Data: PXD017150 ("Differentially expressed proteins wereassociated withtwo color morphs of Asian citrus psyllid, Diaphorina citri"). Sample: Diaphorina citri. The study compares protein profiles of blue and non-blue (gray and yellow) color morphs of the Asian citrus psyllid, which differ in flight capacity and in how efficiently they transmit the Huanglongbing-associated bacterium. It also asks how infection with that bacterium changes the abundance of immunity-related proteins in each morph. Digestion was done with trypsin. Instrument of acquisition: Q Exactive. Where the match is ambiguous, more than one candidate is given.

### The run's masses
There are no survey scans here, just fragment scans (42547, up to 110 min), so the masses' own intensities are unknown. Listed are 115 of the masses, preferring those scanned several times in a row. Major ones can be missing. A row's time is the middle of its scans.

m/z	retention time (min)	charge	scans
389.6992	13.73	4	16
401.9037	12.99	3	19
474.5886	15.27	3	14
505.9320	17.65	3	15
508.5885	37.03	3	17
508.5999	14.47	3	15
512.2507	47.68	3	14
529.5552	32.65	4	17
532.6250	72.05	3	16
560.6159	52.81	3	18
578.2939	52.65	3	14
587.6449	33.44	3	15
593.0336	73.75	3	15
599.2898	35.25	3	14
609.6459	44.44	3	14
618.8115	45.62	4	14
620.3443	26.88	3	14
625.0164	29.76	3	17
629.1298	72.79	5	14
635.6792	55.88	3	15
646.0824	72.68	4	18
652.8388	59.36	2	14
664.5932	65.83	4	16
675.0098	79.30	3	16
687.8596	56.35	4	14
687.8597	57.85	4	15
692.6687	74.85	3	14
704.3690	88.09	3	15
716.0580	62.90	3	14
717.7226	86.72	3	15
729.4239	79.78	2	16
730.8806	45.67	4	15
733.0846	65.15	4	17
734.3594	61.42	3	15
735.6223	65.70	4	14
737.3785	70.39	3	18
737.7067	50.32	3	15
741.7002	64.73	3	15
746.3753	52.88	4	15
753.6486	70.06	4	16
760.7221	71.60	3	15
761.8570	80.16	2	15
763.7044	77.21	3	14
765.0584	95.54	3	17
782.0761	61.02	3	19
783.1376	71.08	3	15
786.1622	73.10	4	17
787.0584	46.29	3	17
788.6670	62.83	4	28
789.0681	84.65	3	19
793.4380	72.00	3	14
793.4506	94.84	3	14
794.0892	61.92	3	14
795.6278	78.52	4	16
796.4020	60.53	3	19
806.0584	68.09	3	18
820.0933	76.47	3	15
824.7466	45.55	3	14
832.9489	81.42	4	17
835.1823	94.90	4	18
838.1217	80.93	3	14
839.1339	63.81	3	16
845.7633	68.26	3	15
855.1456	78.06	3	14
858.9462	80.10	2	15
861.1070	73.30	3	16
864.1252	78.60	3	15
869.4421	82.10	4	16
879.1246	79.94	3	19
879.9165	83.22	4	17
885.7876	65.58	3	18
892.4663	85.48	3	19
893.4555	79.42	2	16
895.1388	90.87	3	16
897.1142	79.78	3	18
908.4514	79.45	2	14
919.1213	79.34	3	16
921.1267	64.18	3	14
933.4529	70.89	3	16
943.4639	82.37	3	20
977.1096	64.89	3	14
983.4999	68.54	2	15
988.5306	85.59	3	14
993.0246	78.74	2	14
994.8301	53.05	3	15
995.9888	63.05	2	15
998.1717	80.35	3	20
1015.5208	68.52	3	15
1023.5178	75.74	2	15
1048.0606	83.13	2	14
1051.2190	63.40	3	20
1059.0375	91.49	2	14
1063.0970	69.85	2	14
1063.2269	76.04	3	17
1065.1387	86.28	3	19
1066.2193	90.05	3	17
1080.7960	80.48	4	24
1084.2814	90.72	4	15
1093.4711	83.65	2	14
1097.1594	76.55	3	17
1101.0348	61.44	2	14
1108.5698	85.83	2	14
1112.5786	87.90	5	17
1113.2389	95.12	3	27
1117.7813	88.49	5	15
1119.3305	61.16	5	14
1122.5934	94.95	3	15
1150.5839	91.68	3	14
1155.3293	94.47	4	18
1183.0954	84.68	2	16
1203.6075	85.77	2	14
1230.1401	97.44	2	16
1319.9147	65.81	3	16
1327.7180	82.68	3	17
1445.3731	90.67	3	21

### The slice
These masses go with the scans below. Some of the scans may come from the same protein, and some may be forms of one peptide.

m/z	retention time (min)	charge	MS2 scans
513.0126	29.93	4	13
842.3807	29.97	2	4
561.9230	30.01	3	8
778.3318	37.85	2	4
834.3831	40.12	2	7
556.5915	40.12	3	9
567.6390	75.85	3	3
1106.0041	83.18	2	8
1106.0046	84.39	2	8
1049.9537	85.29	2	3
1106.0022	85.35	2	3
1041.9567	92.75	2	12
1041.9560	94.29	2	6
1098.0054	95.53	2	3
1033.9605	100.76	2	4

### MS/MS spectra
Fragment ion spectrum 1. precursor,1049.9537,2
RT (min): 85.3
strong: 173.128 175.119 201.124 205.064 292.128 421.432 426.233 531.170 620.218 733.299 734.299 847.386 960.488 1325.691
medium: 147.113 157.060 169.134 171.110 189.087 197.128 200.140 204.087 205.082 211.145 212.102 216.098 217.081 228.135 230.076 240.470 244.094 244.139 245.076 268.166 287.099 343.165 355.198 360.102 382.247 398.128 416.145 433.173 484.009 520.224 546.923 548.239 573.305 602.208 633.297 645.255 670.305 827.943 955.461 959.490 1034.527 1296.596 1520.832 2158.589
Peptide call: GM[Oxidation]IDTEALIQM[Oxidation]MIGGGDEDA
How sure: 50%
Alternatives: GM[Oxidation]IDTEALIQMM[Oxidation]IGGGDEDA (prob. 40%)
The doubt is over which residue is modified.
Assignments under the best match: 205.064 b2 | 205.082 y2 | 228.135 int IGG | 230.076 int GGD | 287.099 int GGGD | 360.102 int DED | 433.173 b4 | 520.224 int IQM[Oxidation]M | 602.208 y7-H2O | 620.218 y7 | 645.255 b6-H2O | 670.305 b7-CH4SO | 733.299 y8 | 734.299 b7 | 847.386 b8

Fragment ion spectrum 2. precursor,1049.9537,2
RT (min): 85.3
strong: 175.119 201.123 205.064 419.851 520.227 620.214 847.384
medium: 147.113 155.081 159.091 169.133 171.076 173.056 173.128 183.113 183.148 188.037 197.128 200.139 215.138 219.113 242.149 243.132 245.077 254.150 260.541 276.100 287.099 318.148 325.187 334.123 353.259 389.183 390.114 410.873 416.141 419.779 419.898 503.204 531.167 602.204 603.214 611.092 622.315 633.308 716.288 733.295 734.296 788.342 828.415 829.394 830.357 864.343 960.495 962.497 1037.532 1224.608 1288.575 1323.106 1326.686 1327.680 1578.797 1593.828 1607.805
Peptide call: GM[Oxidation]IDTEALIQM[Oxidation]MIGGGDEDA
How sure: 80%
Alternatives: GM[Oxidation]IDTEALIQMM[Oxidation]IGGGDEDA (prob. 10%)
The doubt is over which residue is modified.
Assignments under the best match: 205.064 b2 | 254.150 b3-CH4SO | 287.099 int GGGD | 318.148 b3 | 334.123 y3 | 389.183 int IQM[Oxidation] | 520.227 int IQM[Oxidation]M | 602.204 y7-H2O | 620.214 y7 | 716.288 b7-H2O | 733.295 y8 | 734.296 b7 | 847.384 b8 | 864.343 y9

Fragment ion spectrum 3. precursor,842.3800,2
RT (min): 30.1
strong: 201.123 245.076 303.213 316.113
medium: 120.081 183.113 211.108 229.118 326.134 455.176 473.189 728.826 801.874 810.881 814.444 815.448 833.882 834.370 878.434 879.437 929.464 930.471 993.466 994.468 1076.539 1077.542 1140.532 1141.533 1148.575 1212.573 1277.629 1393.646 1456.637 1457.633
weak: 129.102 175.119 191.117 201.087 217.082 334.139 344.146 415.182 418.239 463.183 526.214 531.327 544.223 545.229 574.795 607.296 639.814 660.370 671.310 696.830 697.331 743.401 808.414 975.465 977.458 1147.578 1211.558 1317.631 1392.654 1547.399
Peptide call: EVDEAFDAM[Oxidation]EIDRK
How sure: 99%
Assignments: 120.081 imm F | 129.102 y1-H2O | 201.123 a2 | 211.108 b2-H2O | 229.118 b2 | 303.213 y2 | 316.113 int DEA | 326.134 b3-H2O | 334.139 int AFD | 344.146 b3 | 415.182 int VDEA | 418.239 y3 | 455.176 b4-H2O | 463.183 int DEAF | 473.189 b4 | 526.214 b5-H2O | 531.327 y4 | 544.223 b5 | 660.370 y5 | 743.401 y6-CH4SO | 814.444 y7-CH4SO | 878.434 y7 | 929.464 y8-CH4SO | 930.471 y8-CH4SO isotope | 975.465 y8-H2O | 993.466 y8 | 1076.539 y9-CH4SO | 1140.532 y9 | 1147.578 y10-CH4SO | 1211.558 y10

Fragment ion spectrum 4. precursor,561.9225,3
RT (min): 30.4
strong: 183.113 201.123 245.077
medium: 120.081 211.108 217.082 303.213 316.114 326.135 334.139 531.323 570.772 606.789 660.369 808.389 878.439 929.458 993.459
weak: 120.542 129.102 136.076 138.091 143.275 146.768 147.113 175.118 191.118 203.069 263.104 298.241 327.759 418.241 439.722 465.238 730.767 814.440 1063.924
Same neutral mass as scan 3, in a different charge state and at about the same time. The peaks in common include that scan's y2, y3, y4, y5, y7 and y8.
Peptide call: EVDEAFDAM[Oxidation]EIDRK
How sure: 99%
Assignments: 120.081 imm F | 129.102 y1-H2O | 147.113 y1 | 201.123 a2 | 211.108 b2-H2O | 217.082 int DE-CO | 245.077 int DE | 263.104 int FD | 303.213 y2 | 316.114 int DEA | 326.135 b3-H2O | 334.139 int AFD | 418.241 y3 | 439.722 y7++ | 531.323 y4 | 570.772 y9++ | 660.369 y5 | 814.440 y7-CH4SO | 878.439 y7 | 993.459 y8

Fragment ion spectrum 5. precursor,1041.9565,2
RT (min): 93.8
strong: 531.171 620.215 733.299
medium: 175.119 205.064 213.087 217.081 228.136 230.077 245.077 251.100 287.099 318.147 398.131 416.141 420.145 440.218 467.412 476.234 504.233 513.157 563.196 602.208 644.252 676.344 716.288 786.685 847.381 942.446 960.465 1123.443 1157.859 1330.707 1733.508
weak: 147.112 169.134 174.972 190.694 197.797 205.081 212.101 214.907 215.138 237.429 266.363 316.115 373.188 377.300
Peptide call: GM[Oxidation]IDTEALIQMMIGGGDEDA
How sure: 90%
Assignments: 205.064 b2 | 205.081 y2 | 228.136 int IGG | 230.077 int GGD | 287.099 int GGGD | 316.115 y3-H2O | 318.147 b3 | 373.188 int IQM | 504.233 int IQMM | 563.196 y6 | 602.208 y7-H2O | 620.215 y7 | 716.288 b7-H2O | 733.299 y8 | 847.381 b8 | 960.465 b9 | 1123.443 y11

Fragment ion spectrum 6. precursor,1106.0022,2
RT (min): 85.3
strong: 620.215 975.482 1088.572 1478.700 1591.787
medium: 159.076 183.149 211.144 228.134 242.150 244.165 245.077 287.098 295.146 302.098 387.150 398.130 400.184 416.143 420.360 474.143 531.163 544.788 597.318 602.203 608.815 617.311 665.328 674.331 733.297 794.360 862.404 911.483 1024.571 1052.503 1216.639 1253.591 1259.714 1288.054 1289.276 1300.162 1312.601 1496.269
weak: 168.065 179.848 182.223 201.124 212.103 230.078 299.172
Compared with scan 5, this peptide measures about 128.09 Da heavier. Recurring here: that scan's y7 and y8. Moved by the same mass: that scan's b8 to 975.482 (b9 here), b9 to 1088.572 (b10 here).
Peptide call: KGM[Oxidation]IDTEALIQMMIGGGDEDA
How sure: 90%
Assignments: 228.134 int IGG | 230.078 int GGD | 242.150 int IQ | 245.077 int DE | 287.098 int GGGD | 302.098 int GDE | 544.788 b10++ | 602.203 y7-H2O | 608.815 b11++ | 620.215 y7 | 665.328 b12-H2O++ | 674.331 b12++ | 733.297 y8 | 862.404 b8 | 911.483 b9-CH4SO | 975.482 b9 | 1024.571 b10-CH4SO | 1088.572 b10 | 1216.639 b11 | 1478.700 b13 | 1591.787 b14

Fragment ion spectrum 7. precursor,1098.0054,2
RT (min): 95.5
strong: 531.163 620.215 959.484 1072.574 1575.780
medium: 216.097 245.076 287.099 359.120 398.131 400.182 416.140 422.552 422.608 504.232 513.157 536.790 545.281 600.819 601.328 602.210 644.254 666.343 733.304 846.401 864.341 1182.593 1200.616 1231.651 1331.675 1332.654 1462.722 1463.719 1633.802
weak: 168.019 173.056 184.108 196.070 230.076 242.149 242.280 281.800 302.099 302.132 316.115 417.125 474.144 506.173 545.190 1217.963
Compared with scan 6, this peptide measures about 15.99 Da lighter. Shared peaks include that scan's y7 and y8. Moved by the same mass, divided by the ion's charge: that scan's b8 to 846.401, b9 to 959.484, b10 to 1072.574, b10++ to 536.790, b11++ to 600.819.
Peptide call: KGMIDTEALIQMMIGGGDEDA
How sure: 90%
Assignments: 173.056 int GD | 230.076 int GGD | 242.149 int IQ | 245.076 int DE | 287.099 int GGGD | 302.099 int GDE | 316.115 y3-H2O | 359.120 int GGDE | 417.125 int GDED | 504.232 int IQMM | 506.173 y5 | 536.790 b10++ | 545.190 y6-H2O | 545.281 b5 | 600.819 b11++ | 602.210 y7-H2O | 620.215 y7 | 666.343 b12++ | 733.304 y8 | 846.401 b8 | 864.341 y9 | 959.484 b9 | 1072.574 b10 | 1200.616 b11 | 1331.675 b12 | 1462.722 b13 | 1463.719 b13 isotope | 1575.780 b14

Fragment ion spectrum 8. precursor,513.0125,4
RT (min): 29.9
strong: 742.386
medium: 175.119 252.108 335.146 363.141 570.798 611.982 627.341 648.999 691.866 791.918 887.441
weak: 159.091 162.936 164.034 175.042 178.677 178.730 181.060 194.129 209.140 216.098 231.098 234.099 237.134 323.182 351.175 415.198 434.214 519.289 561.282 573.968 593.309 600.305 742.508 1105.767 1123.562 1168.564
Peptide call: none found

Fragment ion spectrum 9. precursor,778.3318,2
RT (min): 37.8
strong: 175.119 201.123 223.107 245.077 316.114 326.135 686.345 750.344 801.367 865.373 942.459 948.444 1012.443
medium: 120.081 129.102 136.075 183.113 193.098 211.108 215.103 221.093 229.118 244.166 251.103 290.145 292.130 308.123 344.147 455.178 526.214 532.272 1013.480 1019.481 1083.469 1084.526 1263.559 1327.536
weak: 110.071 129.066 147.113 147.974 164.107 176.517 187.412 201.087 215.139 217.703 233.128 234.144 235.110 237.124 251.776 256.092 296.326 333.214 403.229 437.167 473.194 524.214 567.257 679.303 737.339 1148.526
Against scan 3, the neutral mass is about 128.10 Da lighter. The peaks in common include scan 3's b2, b3 and b4. Moved by the same mass: scan 3's y2 to 175.119 (y1 here), y3 to 290.145 (y2 here), y4 to 403.229 (y3 here), y5 to 532.272 (y4 here), y7 to 750.344 (y6 here).
Peptide call: EVDEAFDAM[Oxidation]EIDR
How sure: 99%
Assignments: 120.081 imm F | 175.119 y1 | 201.087 int EA | 201.123 a2 | 211.108 b2-H2O | 215.103 int VD | 229.118 b2 | 245.077 int DE | 290.145 y2 | 316.114 int DEA | 326.135 b3-H2O | 344.147 b3 | 403.229 y3 | 455.178 b4-H2O | 473.194 b4 | 526.214 b5-H2O | 532.272 y4 | 679.303 y5 | 686.345 y6-CH4SO | 750.344 y6 | 801.367 y7-CH4SO | 865.373 y7 | 948.444 y8-CH4SO | 1012.443 y8 | 1019.481 y9-CH4SO | 1083.469 y9 | 1148.526 y10-CH4SO | 1327.536 y11

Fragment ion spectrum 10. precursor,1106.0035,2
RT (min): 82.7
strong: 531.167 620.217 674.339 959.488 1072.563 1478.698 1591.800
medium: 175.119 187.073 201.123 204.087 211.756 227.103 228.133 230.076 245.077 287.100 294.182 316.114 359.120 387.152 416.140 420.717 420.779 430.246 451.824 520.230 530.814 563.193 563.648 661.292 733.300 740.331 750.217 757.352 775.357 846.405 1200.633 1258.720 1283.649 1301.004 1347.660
The same precursor as scan 6, but 3 min earlier. A modification may sit on another residue here, which would move the fragments between the two sites. Shared peaks include scan 6's b12++, b13, b14, y7 and y8.
Peptide call: KGMIDTEALIQM[Oxidation]MIGGGDEDA
How sure: 98%
Assignments: 187.073 y2-H2O | 228.133 int IGG | 230.076 int GGD | 245.077 int DE | 287.100 int GGGD | 316.114 y3-H2O | 359.120 int GGDE | 430.246 b4 | 520.230 int IQM[Oxidation]M | 563.193 y6 | 620.217 y7 | 674.339 b12++ | 733.300 y8 | 757.352 b7-H2O | 775.357 b7 | 846.405 b8 | 959.488 b9 | 1072.563 b10 | 1200.633 b11 | 1347.660 b12 | 1478.698 b13 | 1591.800 b14

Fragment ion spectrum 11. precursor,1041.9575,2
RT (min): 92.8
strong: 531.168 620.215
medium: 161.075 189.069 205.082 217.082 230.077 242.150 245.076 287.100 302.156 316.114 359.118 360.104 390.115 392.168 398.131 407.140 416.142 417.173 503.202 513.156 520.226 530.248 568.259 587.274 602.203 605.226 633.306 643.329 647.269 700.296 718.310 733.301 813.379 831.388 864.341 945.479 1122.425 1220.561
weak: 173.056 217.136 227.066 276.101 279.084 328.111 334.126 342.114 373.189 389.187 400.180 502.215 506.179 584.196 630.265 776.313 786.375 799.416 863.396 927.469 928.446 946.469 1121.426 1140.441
Same precursor as scan 5. A modification may sit on another residue here, which would move the fragments between the two sites. Recurring here: that scan's y2, y7 and y8.
Peptide call: GMIDTEALIQM[Oxidation]MIGGGDEDA
How sure: 90%
Alternatives: GMIDTEALIQMM[Oxidation]IGGGDEDA (prob. 10%)
The doubt is over which residue is modified.
Assignments under the best match: 161.075 a2 | 189.069 b2 | 205.082 y2 | 230.077 int GGD | 287.100 int GGGD | 302.156 b3 | 316.114 y3-H2O | 334.126 y3 | 359.118 int GGDE | 360.104 int DED | 389.187 int IQM[Oxidation] | 392.168 int M[Oxidation]MI | 407.140 int QM[Oxidation]M | 506.179 y5 | 520.226 int IQM[Oxidation]M | 602.203 y7-H2O | 620.215 y7 | 647.269 b6 | 700.296 b7-H2O | 718.310 b7 | 733.301 y8 | 813.379 b8-H2O | 831.388 b8 | 864.341 y9 | 1121.426 y11-H2O | 1122.425 y11-NH3

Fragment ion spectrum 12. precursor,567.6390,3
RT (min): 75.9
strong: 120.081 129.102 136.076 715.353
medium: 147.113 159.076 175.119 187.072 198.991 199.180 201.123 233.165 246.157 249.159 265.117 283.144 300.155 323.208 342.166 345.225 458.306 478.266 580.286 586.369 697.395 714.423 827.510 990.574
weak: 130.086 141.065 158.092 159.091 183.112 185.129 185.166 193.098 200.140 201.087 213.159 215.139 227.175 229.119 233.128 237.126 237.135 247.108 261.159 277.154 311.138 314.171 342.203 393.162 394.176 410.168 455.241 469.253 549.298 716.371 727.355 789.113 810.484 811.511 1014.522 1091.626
Peptide call: GEIFYTYLQQIVAR
How sure: 99%
Assignments: 120.081 imm F | 136.076 imm Y | 158.092 y1-NH3 | 159.076 a2 | 175.119 y1 | 185.166 int IV-CO | 187.072 b2 | 213.159 int IV | 233.165 int IF-CO | 237.126 int YT-CO | 246.157 y2 | 247.108 int YT-H2O | 249.159 int YL-CO | 261.159 int IF | 265.117 int YT | 277.154 int YL | 283.144 int FY-CO | 300.155 b3 | 311.138 int FY | 345.225 y3 | 458.306 y4 | 586.369 y5 | 697.395 y6-NH3 | 714.423 y6 | 810.484 y7-NH3 | 827.510 y7 | 990.574 y8 | 1091.626 y9

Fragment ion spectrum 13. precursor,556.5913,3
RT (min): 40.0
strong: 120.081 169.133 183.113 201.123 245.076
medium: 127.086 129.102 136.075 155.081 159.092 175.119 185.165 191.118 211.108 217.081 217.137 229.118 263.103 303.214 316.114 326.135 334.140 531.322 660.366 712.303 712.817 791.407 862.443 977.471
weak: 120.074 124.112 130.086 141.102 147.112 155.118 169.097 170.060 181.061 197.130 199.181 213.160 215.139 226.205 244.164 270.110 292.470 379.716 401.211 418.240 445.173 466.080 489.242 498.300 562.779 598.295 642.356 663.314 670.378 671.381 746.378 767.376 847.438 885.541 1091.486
Against scan 3, this peptide measures about 15.99 Da lighter. Shared peaks include that scan's b2, y2, y3, y4 and y5. Shifted by that mass: that scan's y7 to 862.443, y8 to 977.471.
Peptide call: EVDEAFDAMEIDRK
How sure: 99%
Assignments: 120.081 imm F | 129.102 y1-H2O | 130.086 y1-NH3 | 147.112 y1 | 201.123 a2 | 211.108 b2-H2O | 229.118 b2 | 303.214 y2 | 316.114 int DEA | 326.135 b3-H2O | 334.140 int AFD | 401.211 y3-NH3 | 418.240 y3 | 489.242 y8++ | 531.322 y4 | 562.779 y9++ | 598.295 y10++ | 642.356 y5-H2O | 660.366 y5 | 791.407 y6 | 862.443 y7 | 977.471 y8

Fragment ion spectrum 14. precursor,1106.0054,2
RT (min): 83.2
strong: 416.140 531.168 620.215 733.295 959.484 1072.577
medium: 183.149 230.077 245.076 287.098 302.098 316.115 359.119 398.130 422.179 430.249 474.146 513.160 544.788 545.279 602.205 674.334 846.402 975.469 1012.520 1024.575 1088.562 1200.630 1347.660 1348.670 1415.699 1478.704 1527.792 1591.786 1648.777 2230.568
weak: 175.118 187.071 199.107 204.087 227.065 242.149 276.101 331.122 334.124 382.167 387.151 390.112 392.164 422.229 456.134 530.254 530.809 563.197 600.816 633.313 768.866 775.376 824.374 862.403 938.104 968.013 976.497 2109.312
The same precursor as scan 10. Recurring here: that scan's b11, b12, b12++, b13, b14, y6, y7 and y8.
Peptide call: KGMIDTEALIQM[Oxidation]MIGGGDEDA
How sure: 99%
Assignments: 187.071 y2-H2O | 227.065 int DE-H2O | 230.077 int GGD | 242.149 int IQ | 245.076 int DE | 276.101 int QM[Oxidation] | 287.098 int GGGD | 302.098 int GDE | 316.115 y3-H2O | 334.124 y3 | 359.119 int GGDE | 392.164 int M[Oxidation]MI | 430.249 b4 | 545.279 b5 | 563.197 y6 | 600.816 b11++ | 602.205 y7-H2O | 620.215 y7 | 674.334 b12++ | 733.295 y8 | 775.376 b7 | 846.402 b8 | 959.484 b9 | 1072.577 b10 | 1200.630 b11 | 1347.660 b12 | 1348.670 b12 isotope | 1478.704 b13 | 1527.792 b14-CH4SO | 1591.786 b14

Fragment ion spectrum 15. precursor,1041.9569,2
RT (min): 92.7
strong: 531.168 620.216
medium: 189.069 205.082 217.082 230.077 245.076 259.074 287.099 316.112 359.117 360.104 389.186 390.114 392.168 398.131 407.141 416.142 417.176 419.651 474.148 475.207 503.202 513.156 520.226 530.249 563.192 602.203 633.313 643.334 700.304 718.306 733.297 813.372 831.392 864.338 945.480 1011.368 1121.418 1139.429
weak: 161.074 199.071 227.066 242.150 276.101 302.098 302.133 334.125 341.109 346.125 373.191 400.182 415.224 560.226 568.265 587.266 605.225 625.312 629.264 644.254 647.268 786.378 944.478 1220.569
Same precursor as scan 5. A modification may sit on another residue here, which would move the fragments between the two sites. Recurring here: that scan's y2, y6, y7 and y8.
Peptide call: GMIDTEALIQM[Oxidation]MIGGGDEDA
How sure: 95%
Alternatives: GMIDTEALIQMM[Oxidation]IGGGDEDA (prob. 5%)
The doubt is over which residue is modified.
Assignments under the best match: 161.074 a2 | 189.069 b2 | 205.082 y2 | 230.077 int GGD | 287.099 int GGGD | 302.098 int GDE | 302.133 int TEA | 316.112 y3-H2O | 334.125 y3 | 346.125 int DTE | 359.117 int GGDE | 360.104 int DED | 389.186 a4 | 392.168 int M[Oxidation]MI | 407.141 int QM[Oxidation]M | 417.176 b4 | 520.226 int IQM[Oxidation]M | 563.192 y6 | 602.203 y7-H2O | 620.216 y7 | 629.264 b6-H2O | 647.268 b6 | 700.304 b7-H2O | 718.306 b7 | 733.297 y8 | 813.372 b8-H2O | 831.392 b8 | 864.338 y9 | 944.478 b9 | 945.480 b9 isotope | 1011.368 y10 | 1121.418 y11-H2O | 1139.429 y11

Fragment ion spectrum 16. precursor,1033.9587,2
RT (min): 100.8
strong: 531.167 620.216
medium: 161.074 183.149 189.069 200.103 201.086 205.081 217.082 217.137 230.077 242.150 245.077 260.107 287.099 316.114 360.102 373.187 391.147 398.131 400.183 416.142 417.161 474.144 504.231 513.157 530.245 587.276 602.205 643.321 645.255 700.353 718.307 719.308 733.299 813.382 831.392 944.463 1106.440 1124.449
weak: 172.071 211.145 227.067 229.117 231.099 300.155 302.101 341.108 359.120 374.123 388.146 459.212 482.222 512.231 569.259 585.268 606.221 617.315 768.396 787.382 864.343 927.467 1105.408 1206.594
Against scan 5, this peptide measures about 16.00 Da lighter. Recurring here: scan 5's y2, y7 and y8. Moved by the same mass: that scan's b2 to 189.069, b8 to 831.392.
Peptide call: GMIDTEALIQMMIGGGDEDA
How sure: 90%
Assignments: 161.074 a2 | 172.071 int GGG | 189.069 b2 | 205.081 y2 | 230.077 int GGD | 287.099 int GGGD | 302.101 int GDE | 316.114 y3-H2O | 359.120 int GGDE | 360.102 int DED | 391.147 int QMM | 417.161 int DTEA | 504.231 int IQMM | 602.205 y7-H2O | 620.216 y7 | 718.307 b7 | 733.299 y8 | 813.382 b8-H2O | 831.392 b8 | 864.343 y9

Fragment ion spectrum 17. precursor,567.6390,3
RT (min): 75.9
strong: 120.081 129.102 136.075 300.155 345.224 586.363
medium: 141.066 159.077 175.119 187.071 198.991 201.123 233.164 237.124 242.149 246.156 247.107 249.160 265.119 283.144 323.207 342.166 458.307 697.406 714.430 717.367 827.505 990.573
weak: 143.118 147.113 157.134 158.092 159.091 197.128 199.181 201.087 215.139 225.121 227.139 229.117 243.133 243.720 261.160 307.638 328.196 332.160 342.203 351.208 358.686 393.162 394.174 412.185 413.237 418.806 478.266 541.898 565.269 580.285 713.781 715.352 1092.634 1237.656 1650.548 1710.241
The same precursor as scan 12 and at about the same time. The peaks in common include that scan's y1, y2, y3, y4, y5, y6, y7 and y8.
Peptide call: GEIFYTYLQQIVAR
How sure: 99%
Assignments: 120.081 imm F | 136.075 imm Y | 158.092 y1-NH3 | 159.077 a2 | 175.119 y1 | 187.071 b2 | 215.139 int EI-CO | 233.164 int IF-CO | 237.124 int YT-CO | 242.149 int LQ | 243.133 int EI | 246.156 y2 | 247.107 int YT-H2O | 261.160 int IF | 265.119 int YT | 300.155 b3 | 328.196 y3-NH3 | 345.224 y3 | 394.174 int FYT-H2O | 412.185 int FYT | 458.307 y4 | 586.363 y5 | 697.406 y6-NH3 | 714.430 y6 | 827.505 y7 | 990.573 y8 | 1237.656 y10-NH3

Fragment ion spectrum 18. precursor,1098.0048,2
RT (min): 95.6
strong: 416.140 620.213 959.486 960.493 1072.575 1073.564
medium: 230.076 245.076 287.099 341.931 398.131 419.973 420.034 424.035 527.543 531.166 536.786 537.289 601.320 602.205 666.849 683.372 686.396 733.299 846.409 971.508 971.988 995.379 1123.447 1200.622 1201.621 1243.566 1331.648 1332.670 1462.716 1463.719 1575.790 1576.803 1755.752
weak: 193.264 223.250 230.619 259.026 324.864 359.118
Same precursor as scan 7 and at about the same time. The peaks in common include scan 7's b10, b10++, b11, b12, b13, b14, y7 and y8.
Peptide call: KGMIDTEALIQMMIGGGDEDA
How sure: 90%
Assignments: 230.076 int GGD | 287.099 int GGGD | 359.118 int GGDE | 536.786 b10++ | 537.289 b10++ isotope | 602.205 y7-H2O | 620.213 y7 | 733.299 y8 | 846.409 b8 | 959.486 b9 | 960.493 b9 isotope | 995.379 y10 | 1072.575 b10 | 1123.447 y11 | 1200.622 b11 | 1201.621 b11 isotope | 1331.648 b12 | 1462.716 b13 | 1463.719 b13 isotope | 1575.790 b14 | 1576.803 b14 isotope

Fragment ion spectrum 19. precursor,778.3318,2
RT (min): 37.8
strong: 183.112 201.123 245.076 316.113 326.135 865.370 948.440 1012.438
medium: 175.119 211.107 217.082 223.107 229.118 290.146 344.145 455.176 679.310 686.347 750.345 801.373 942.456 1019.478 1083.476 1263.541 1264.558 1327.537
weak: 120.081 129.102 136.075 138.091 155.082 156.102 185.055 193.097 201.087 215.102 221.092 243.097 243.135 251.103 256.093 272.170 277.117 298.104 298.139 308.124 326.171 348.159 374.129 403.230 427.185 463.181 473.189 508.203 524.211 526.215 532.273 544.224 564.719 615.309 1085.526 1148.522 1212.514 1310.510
The same precursor as scan 9 and at about the same time. Recurring here: that scan's y3, y4, y5, y6, y7, y8, y9 and y11.
Peptide call: EVDEAFDAM[Oxidation]EIDR
How sure: 99%
Assignments: 120.081 imm F | 175.119 y1 | 201.087 int EA | 201.123 a2 | 211.107 b2-H2O | 215.102 int VD | 217.082 int DE-CO | 229.118 b2 | 243.135 int EI | 245.076 int DE | 290.146 y2 | 298.104 int DEA-H2O | 316.113 int DEA | 326.135 b3-H2O | 344.145 b3 | 403.230 y3 | 455.176 b4-H2O | 463.181 int DEAF | 473.189 b4 | 526.215 b5-H2O | 532.273 y4 | 544.224 b5 | 615.309 y5-CH4SO | 679.310 y5 | 686.347 y6-CH4SO | 750.345 y6 | 801.373 y7-CH4SO | 865.370 y7 | 948.440 y8-CH4SO | 1012.438 y8 | 1019.478 y9-CH4SO | 1083.476 y9 | 1148.522 y10-CH4SO | 1212.514 y10 | 1263.541 y11-CH4SO | 1310.510 y11-NH3 | 1327.537 y11

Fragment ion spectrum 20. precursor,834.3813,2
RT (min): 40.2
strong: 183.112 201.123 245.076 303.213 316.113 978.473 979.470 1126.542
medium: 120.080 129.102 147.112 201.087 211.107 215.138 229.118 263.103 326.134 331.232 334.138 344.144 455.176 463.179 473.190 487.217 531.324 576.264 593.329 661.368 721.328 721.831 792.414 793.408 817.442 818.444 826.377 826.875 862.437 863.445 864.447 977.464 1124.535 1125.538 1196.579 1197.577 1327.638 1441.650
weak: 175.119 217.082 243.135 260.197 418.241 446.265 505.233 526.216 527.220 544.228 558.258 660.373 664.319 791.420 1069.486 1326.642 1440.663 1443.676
The same neutral mass as scan 13, at another charge and at about the same time. Recurring here: scan 13's y1, y2, y3, y4, y5, y6, y7 and y8.
Peptide call: EVDEAFDAMEIDRK
How sure: 99%
Assignments: 120.080 imm F | 129.102 y1-H2O | 147.112 y1 | 201.123 a2 | 211.107 b2-H2O | 229.118 b2 | 303.213 y2 | 316.113 int DEA | 326.134 b3-H2O | 334.138 int AFD | 344.144 b3 | 418.241 y3 | 455.176 b4-H2O | 463.179 int DEAF | 473.190 b4 | 526.216 b5-H2O | 531.324 y4 | 544.228 b5 | 660.373 y5 | 791.420 y6 | 862.437 y7 | 977.464 y8 | 1124.535 y9

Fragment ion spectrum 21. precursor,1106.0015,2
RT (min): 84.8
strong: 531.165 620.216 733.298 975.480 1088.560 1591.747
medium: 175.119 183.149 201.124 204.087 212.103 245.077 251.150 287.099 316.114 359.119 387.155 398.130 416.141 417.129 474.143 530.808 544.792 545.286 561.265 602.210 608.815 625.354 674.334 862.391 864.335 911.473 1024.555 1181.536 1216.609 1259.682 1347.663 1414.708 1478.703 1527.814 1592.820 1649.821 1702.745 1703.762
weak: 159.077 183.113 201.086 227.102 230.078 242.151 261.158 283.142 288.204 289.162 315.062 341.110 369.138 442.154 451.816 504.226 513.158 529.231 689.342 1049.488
The same precursor as scan 6. Shared peaks include scan 6's b9, b10, b10++, b11++, b12++, b13, y7 and y8.
Peptide call: KGM[Oxidation]IDTEALIQMMIGGGDEDA
How sure: 90%
Assignments: 230.078 int GGD | 287.099 int GGGD | 316.114 y3-H2O | 359.119 int GGDE | 504.226 int IQMM | 544.792 b10++ | 561.265 b5 | 602.210 y7-H2O | 608.815 b11++ | 620.216 y7 | 674.334 b12++ | 733.298 y8 | 862.391 b8 | 864.335 y9 | 975.480 b9 | 1088.560 b10 | 1216.609 b11 | 1347.663 b12 | 1414.708 b13-CH4SO | 1478.703 b13

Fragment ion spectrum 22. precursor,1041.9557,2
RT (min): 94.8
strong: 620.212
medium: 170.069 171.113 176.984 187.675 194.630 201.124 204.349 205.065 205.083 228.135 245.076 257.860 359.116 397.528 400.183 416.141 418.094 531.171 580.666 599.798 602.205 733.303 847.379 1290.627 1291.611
The same precursor as scan 5. Shared peaks include scan 5's b2, b8, y2, y7 and y8.
Peptide call: GM[Oxidation]IDTEALIQMMIGGGDEDA
How sure: 90%
Assignments: 205.065 b2 | 205.083 y2 | 228.135 int IGG | 602.205 y7-H2O | 620.212 y7 | 733.303 y8 | 847.379 b8

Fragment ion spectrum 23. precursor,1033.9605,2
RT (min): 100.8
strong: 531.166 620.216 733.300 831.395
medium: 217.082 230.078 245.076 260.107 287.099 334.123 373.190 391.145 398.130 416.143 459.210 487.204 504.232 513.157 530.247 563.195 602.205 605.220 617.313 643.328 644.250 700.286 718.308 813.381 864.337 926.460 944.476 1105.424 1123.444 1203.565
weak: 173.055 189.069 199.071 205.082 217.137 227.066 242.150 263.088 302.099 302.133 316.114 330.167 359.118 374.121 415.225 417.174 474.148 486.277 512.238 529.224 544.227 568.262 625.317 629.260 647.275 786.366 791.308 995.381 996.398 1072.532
The same precursor as scan 16 and at about the same time. The peaks in common include that scan's b2, b7, b8, y2, y7, y8 and y9.
Peptide call: GMIDTEALIQMMIGGGDEDA
How sure: 99%
Assignments: 173.055 int GD | 189.069 b2 | 199.071 int DT-H2O | 205.082 y2 | 217.082 int DT | 227.066 int DE-H2O | 230.078 int GGD | 242.150 int IQ | 245.076 int DE | 260.107 int QM | 263.088 int MM | 287.099 int GGGD | 302.099 int GDE | 302.133 int TEA | 316.114 y3-H2O | 330.167 int IDT | 334.123 y3 | 359.118 int GGDE | 373.190 int IQM | 391.145 int QMM | 417.174 b4 | 459.210 int IDTE | 486.277 int LIQM | 504.232 int IQMM | 563.195 y6 | 602.205 y7-H2O | 620.216 y7 | 629.260 b6-H2O | 647.275 b6 | 718.308 b7 | 733.300 y8 | 813.381 b8-H2O | 831.395 b8 | 864.337 y9 | 926.460 b9-H2O | 944.476 b9 | 995.381 y10 | 1072.532 b10 | 1105.424 y11-H2O | 1123.444 y11 | 1203.565 b11

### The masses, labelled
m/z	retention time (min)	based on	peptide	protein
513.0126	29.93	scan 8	unknown	-
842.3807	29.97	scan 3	EVDEAFDAM[Oxidation]EIDRK	Myosin regulatory light chain 2 (A0A3Q0J580)
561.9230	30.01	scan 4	EVDEAFDAM[Oxidation]EIDRK	Myosin regulatory light chain 2 (A0A3Q0J580)
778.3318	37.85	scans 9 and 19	EVDEAFDAM[Oxidation]EIDR	Myosin regulatory light chain 2 (A0A3Q0J580)
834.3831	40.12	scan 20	EVDEAFDAMEIDRK	Myosin regulatory light chain 2 (A0A3Q0J580)
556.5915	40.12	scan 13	EVDEAFDAMEIDRK	Myosin regulatory light chain 2 (A0A3Q0J580)
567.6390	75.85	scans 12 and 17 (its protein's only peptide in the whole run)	GEIFYTYLQQIVAR	Probable serine/threonine-protein kinase DDB_G0267514 (A0A3Q0JI57) (rests on one peptide)
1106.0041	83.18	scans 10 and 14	KGMIDTEALIQM[Oxidation]MIGGGDEDA	Myosin regulatory light chain 2 (A0A3Q0J580)
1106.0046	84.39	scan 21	KGM[Oxidation]IDTEALIQMMIGGGDEDA	Myosin regulatory light chain 2 (A0A3Q0J580)
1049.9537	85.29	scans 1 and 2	GM[Oxidation]IDTEALIQM[Oxidation]MIGGGDEDA (site uncertain)	Myosin regulatory light chain 2 (A0A3Q0J580)
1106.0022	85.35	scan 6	KGM[Oxidation]IDTEALIQMMIGGGDEDA	Myosin regulatory light chain 2 (A0A3Q0J580)
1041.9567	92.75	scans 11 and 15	GMIDTEALIQM[Oxidation]MIGGGDEDA (site uncertain)	Myosin regulatory light chain 2 (A0A3Q0J580)
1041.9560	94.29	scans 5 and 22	GM[Oxidation]IDTEALIQMMIGGGDEDA	Myosin regulatory light chain 2 (A0A3Q0J580)
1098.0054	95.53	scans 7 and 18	KGMIDTEALIQMMIGGGDEDA	Myosin regulatory light chain 2 (A0A3Q0J580)
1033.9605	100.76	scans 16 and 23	GMIDTEALIQMMIGGGDEDA	Myosin regulatory light chain 2 (A0A3Q0J580)

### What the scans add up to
- Scans 1, 2, 3, 4, 5, 6, 7, 9, 10, 11, 13, 14, 15, 16, 18, 19, 20, 21, 22 and 23: 4 peptides of Myosin regulatory light chain 2 (LOC103515034, A0A3Q0J580). These scans cover residues 98-131 of its 131 residues.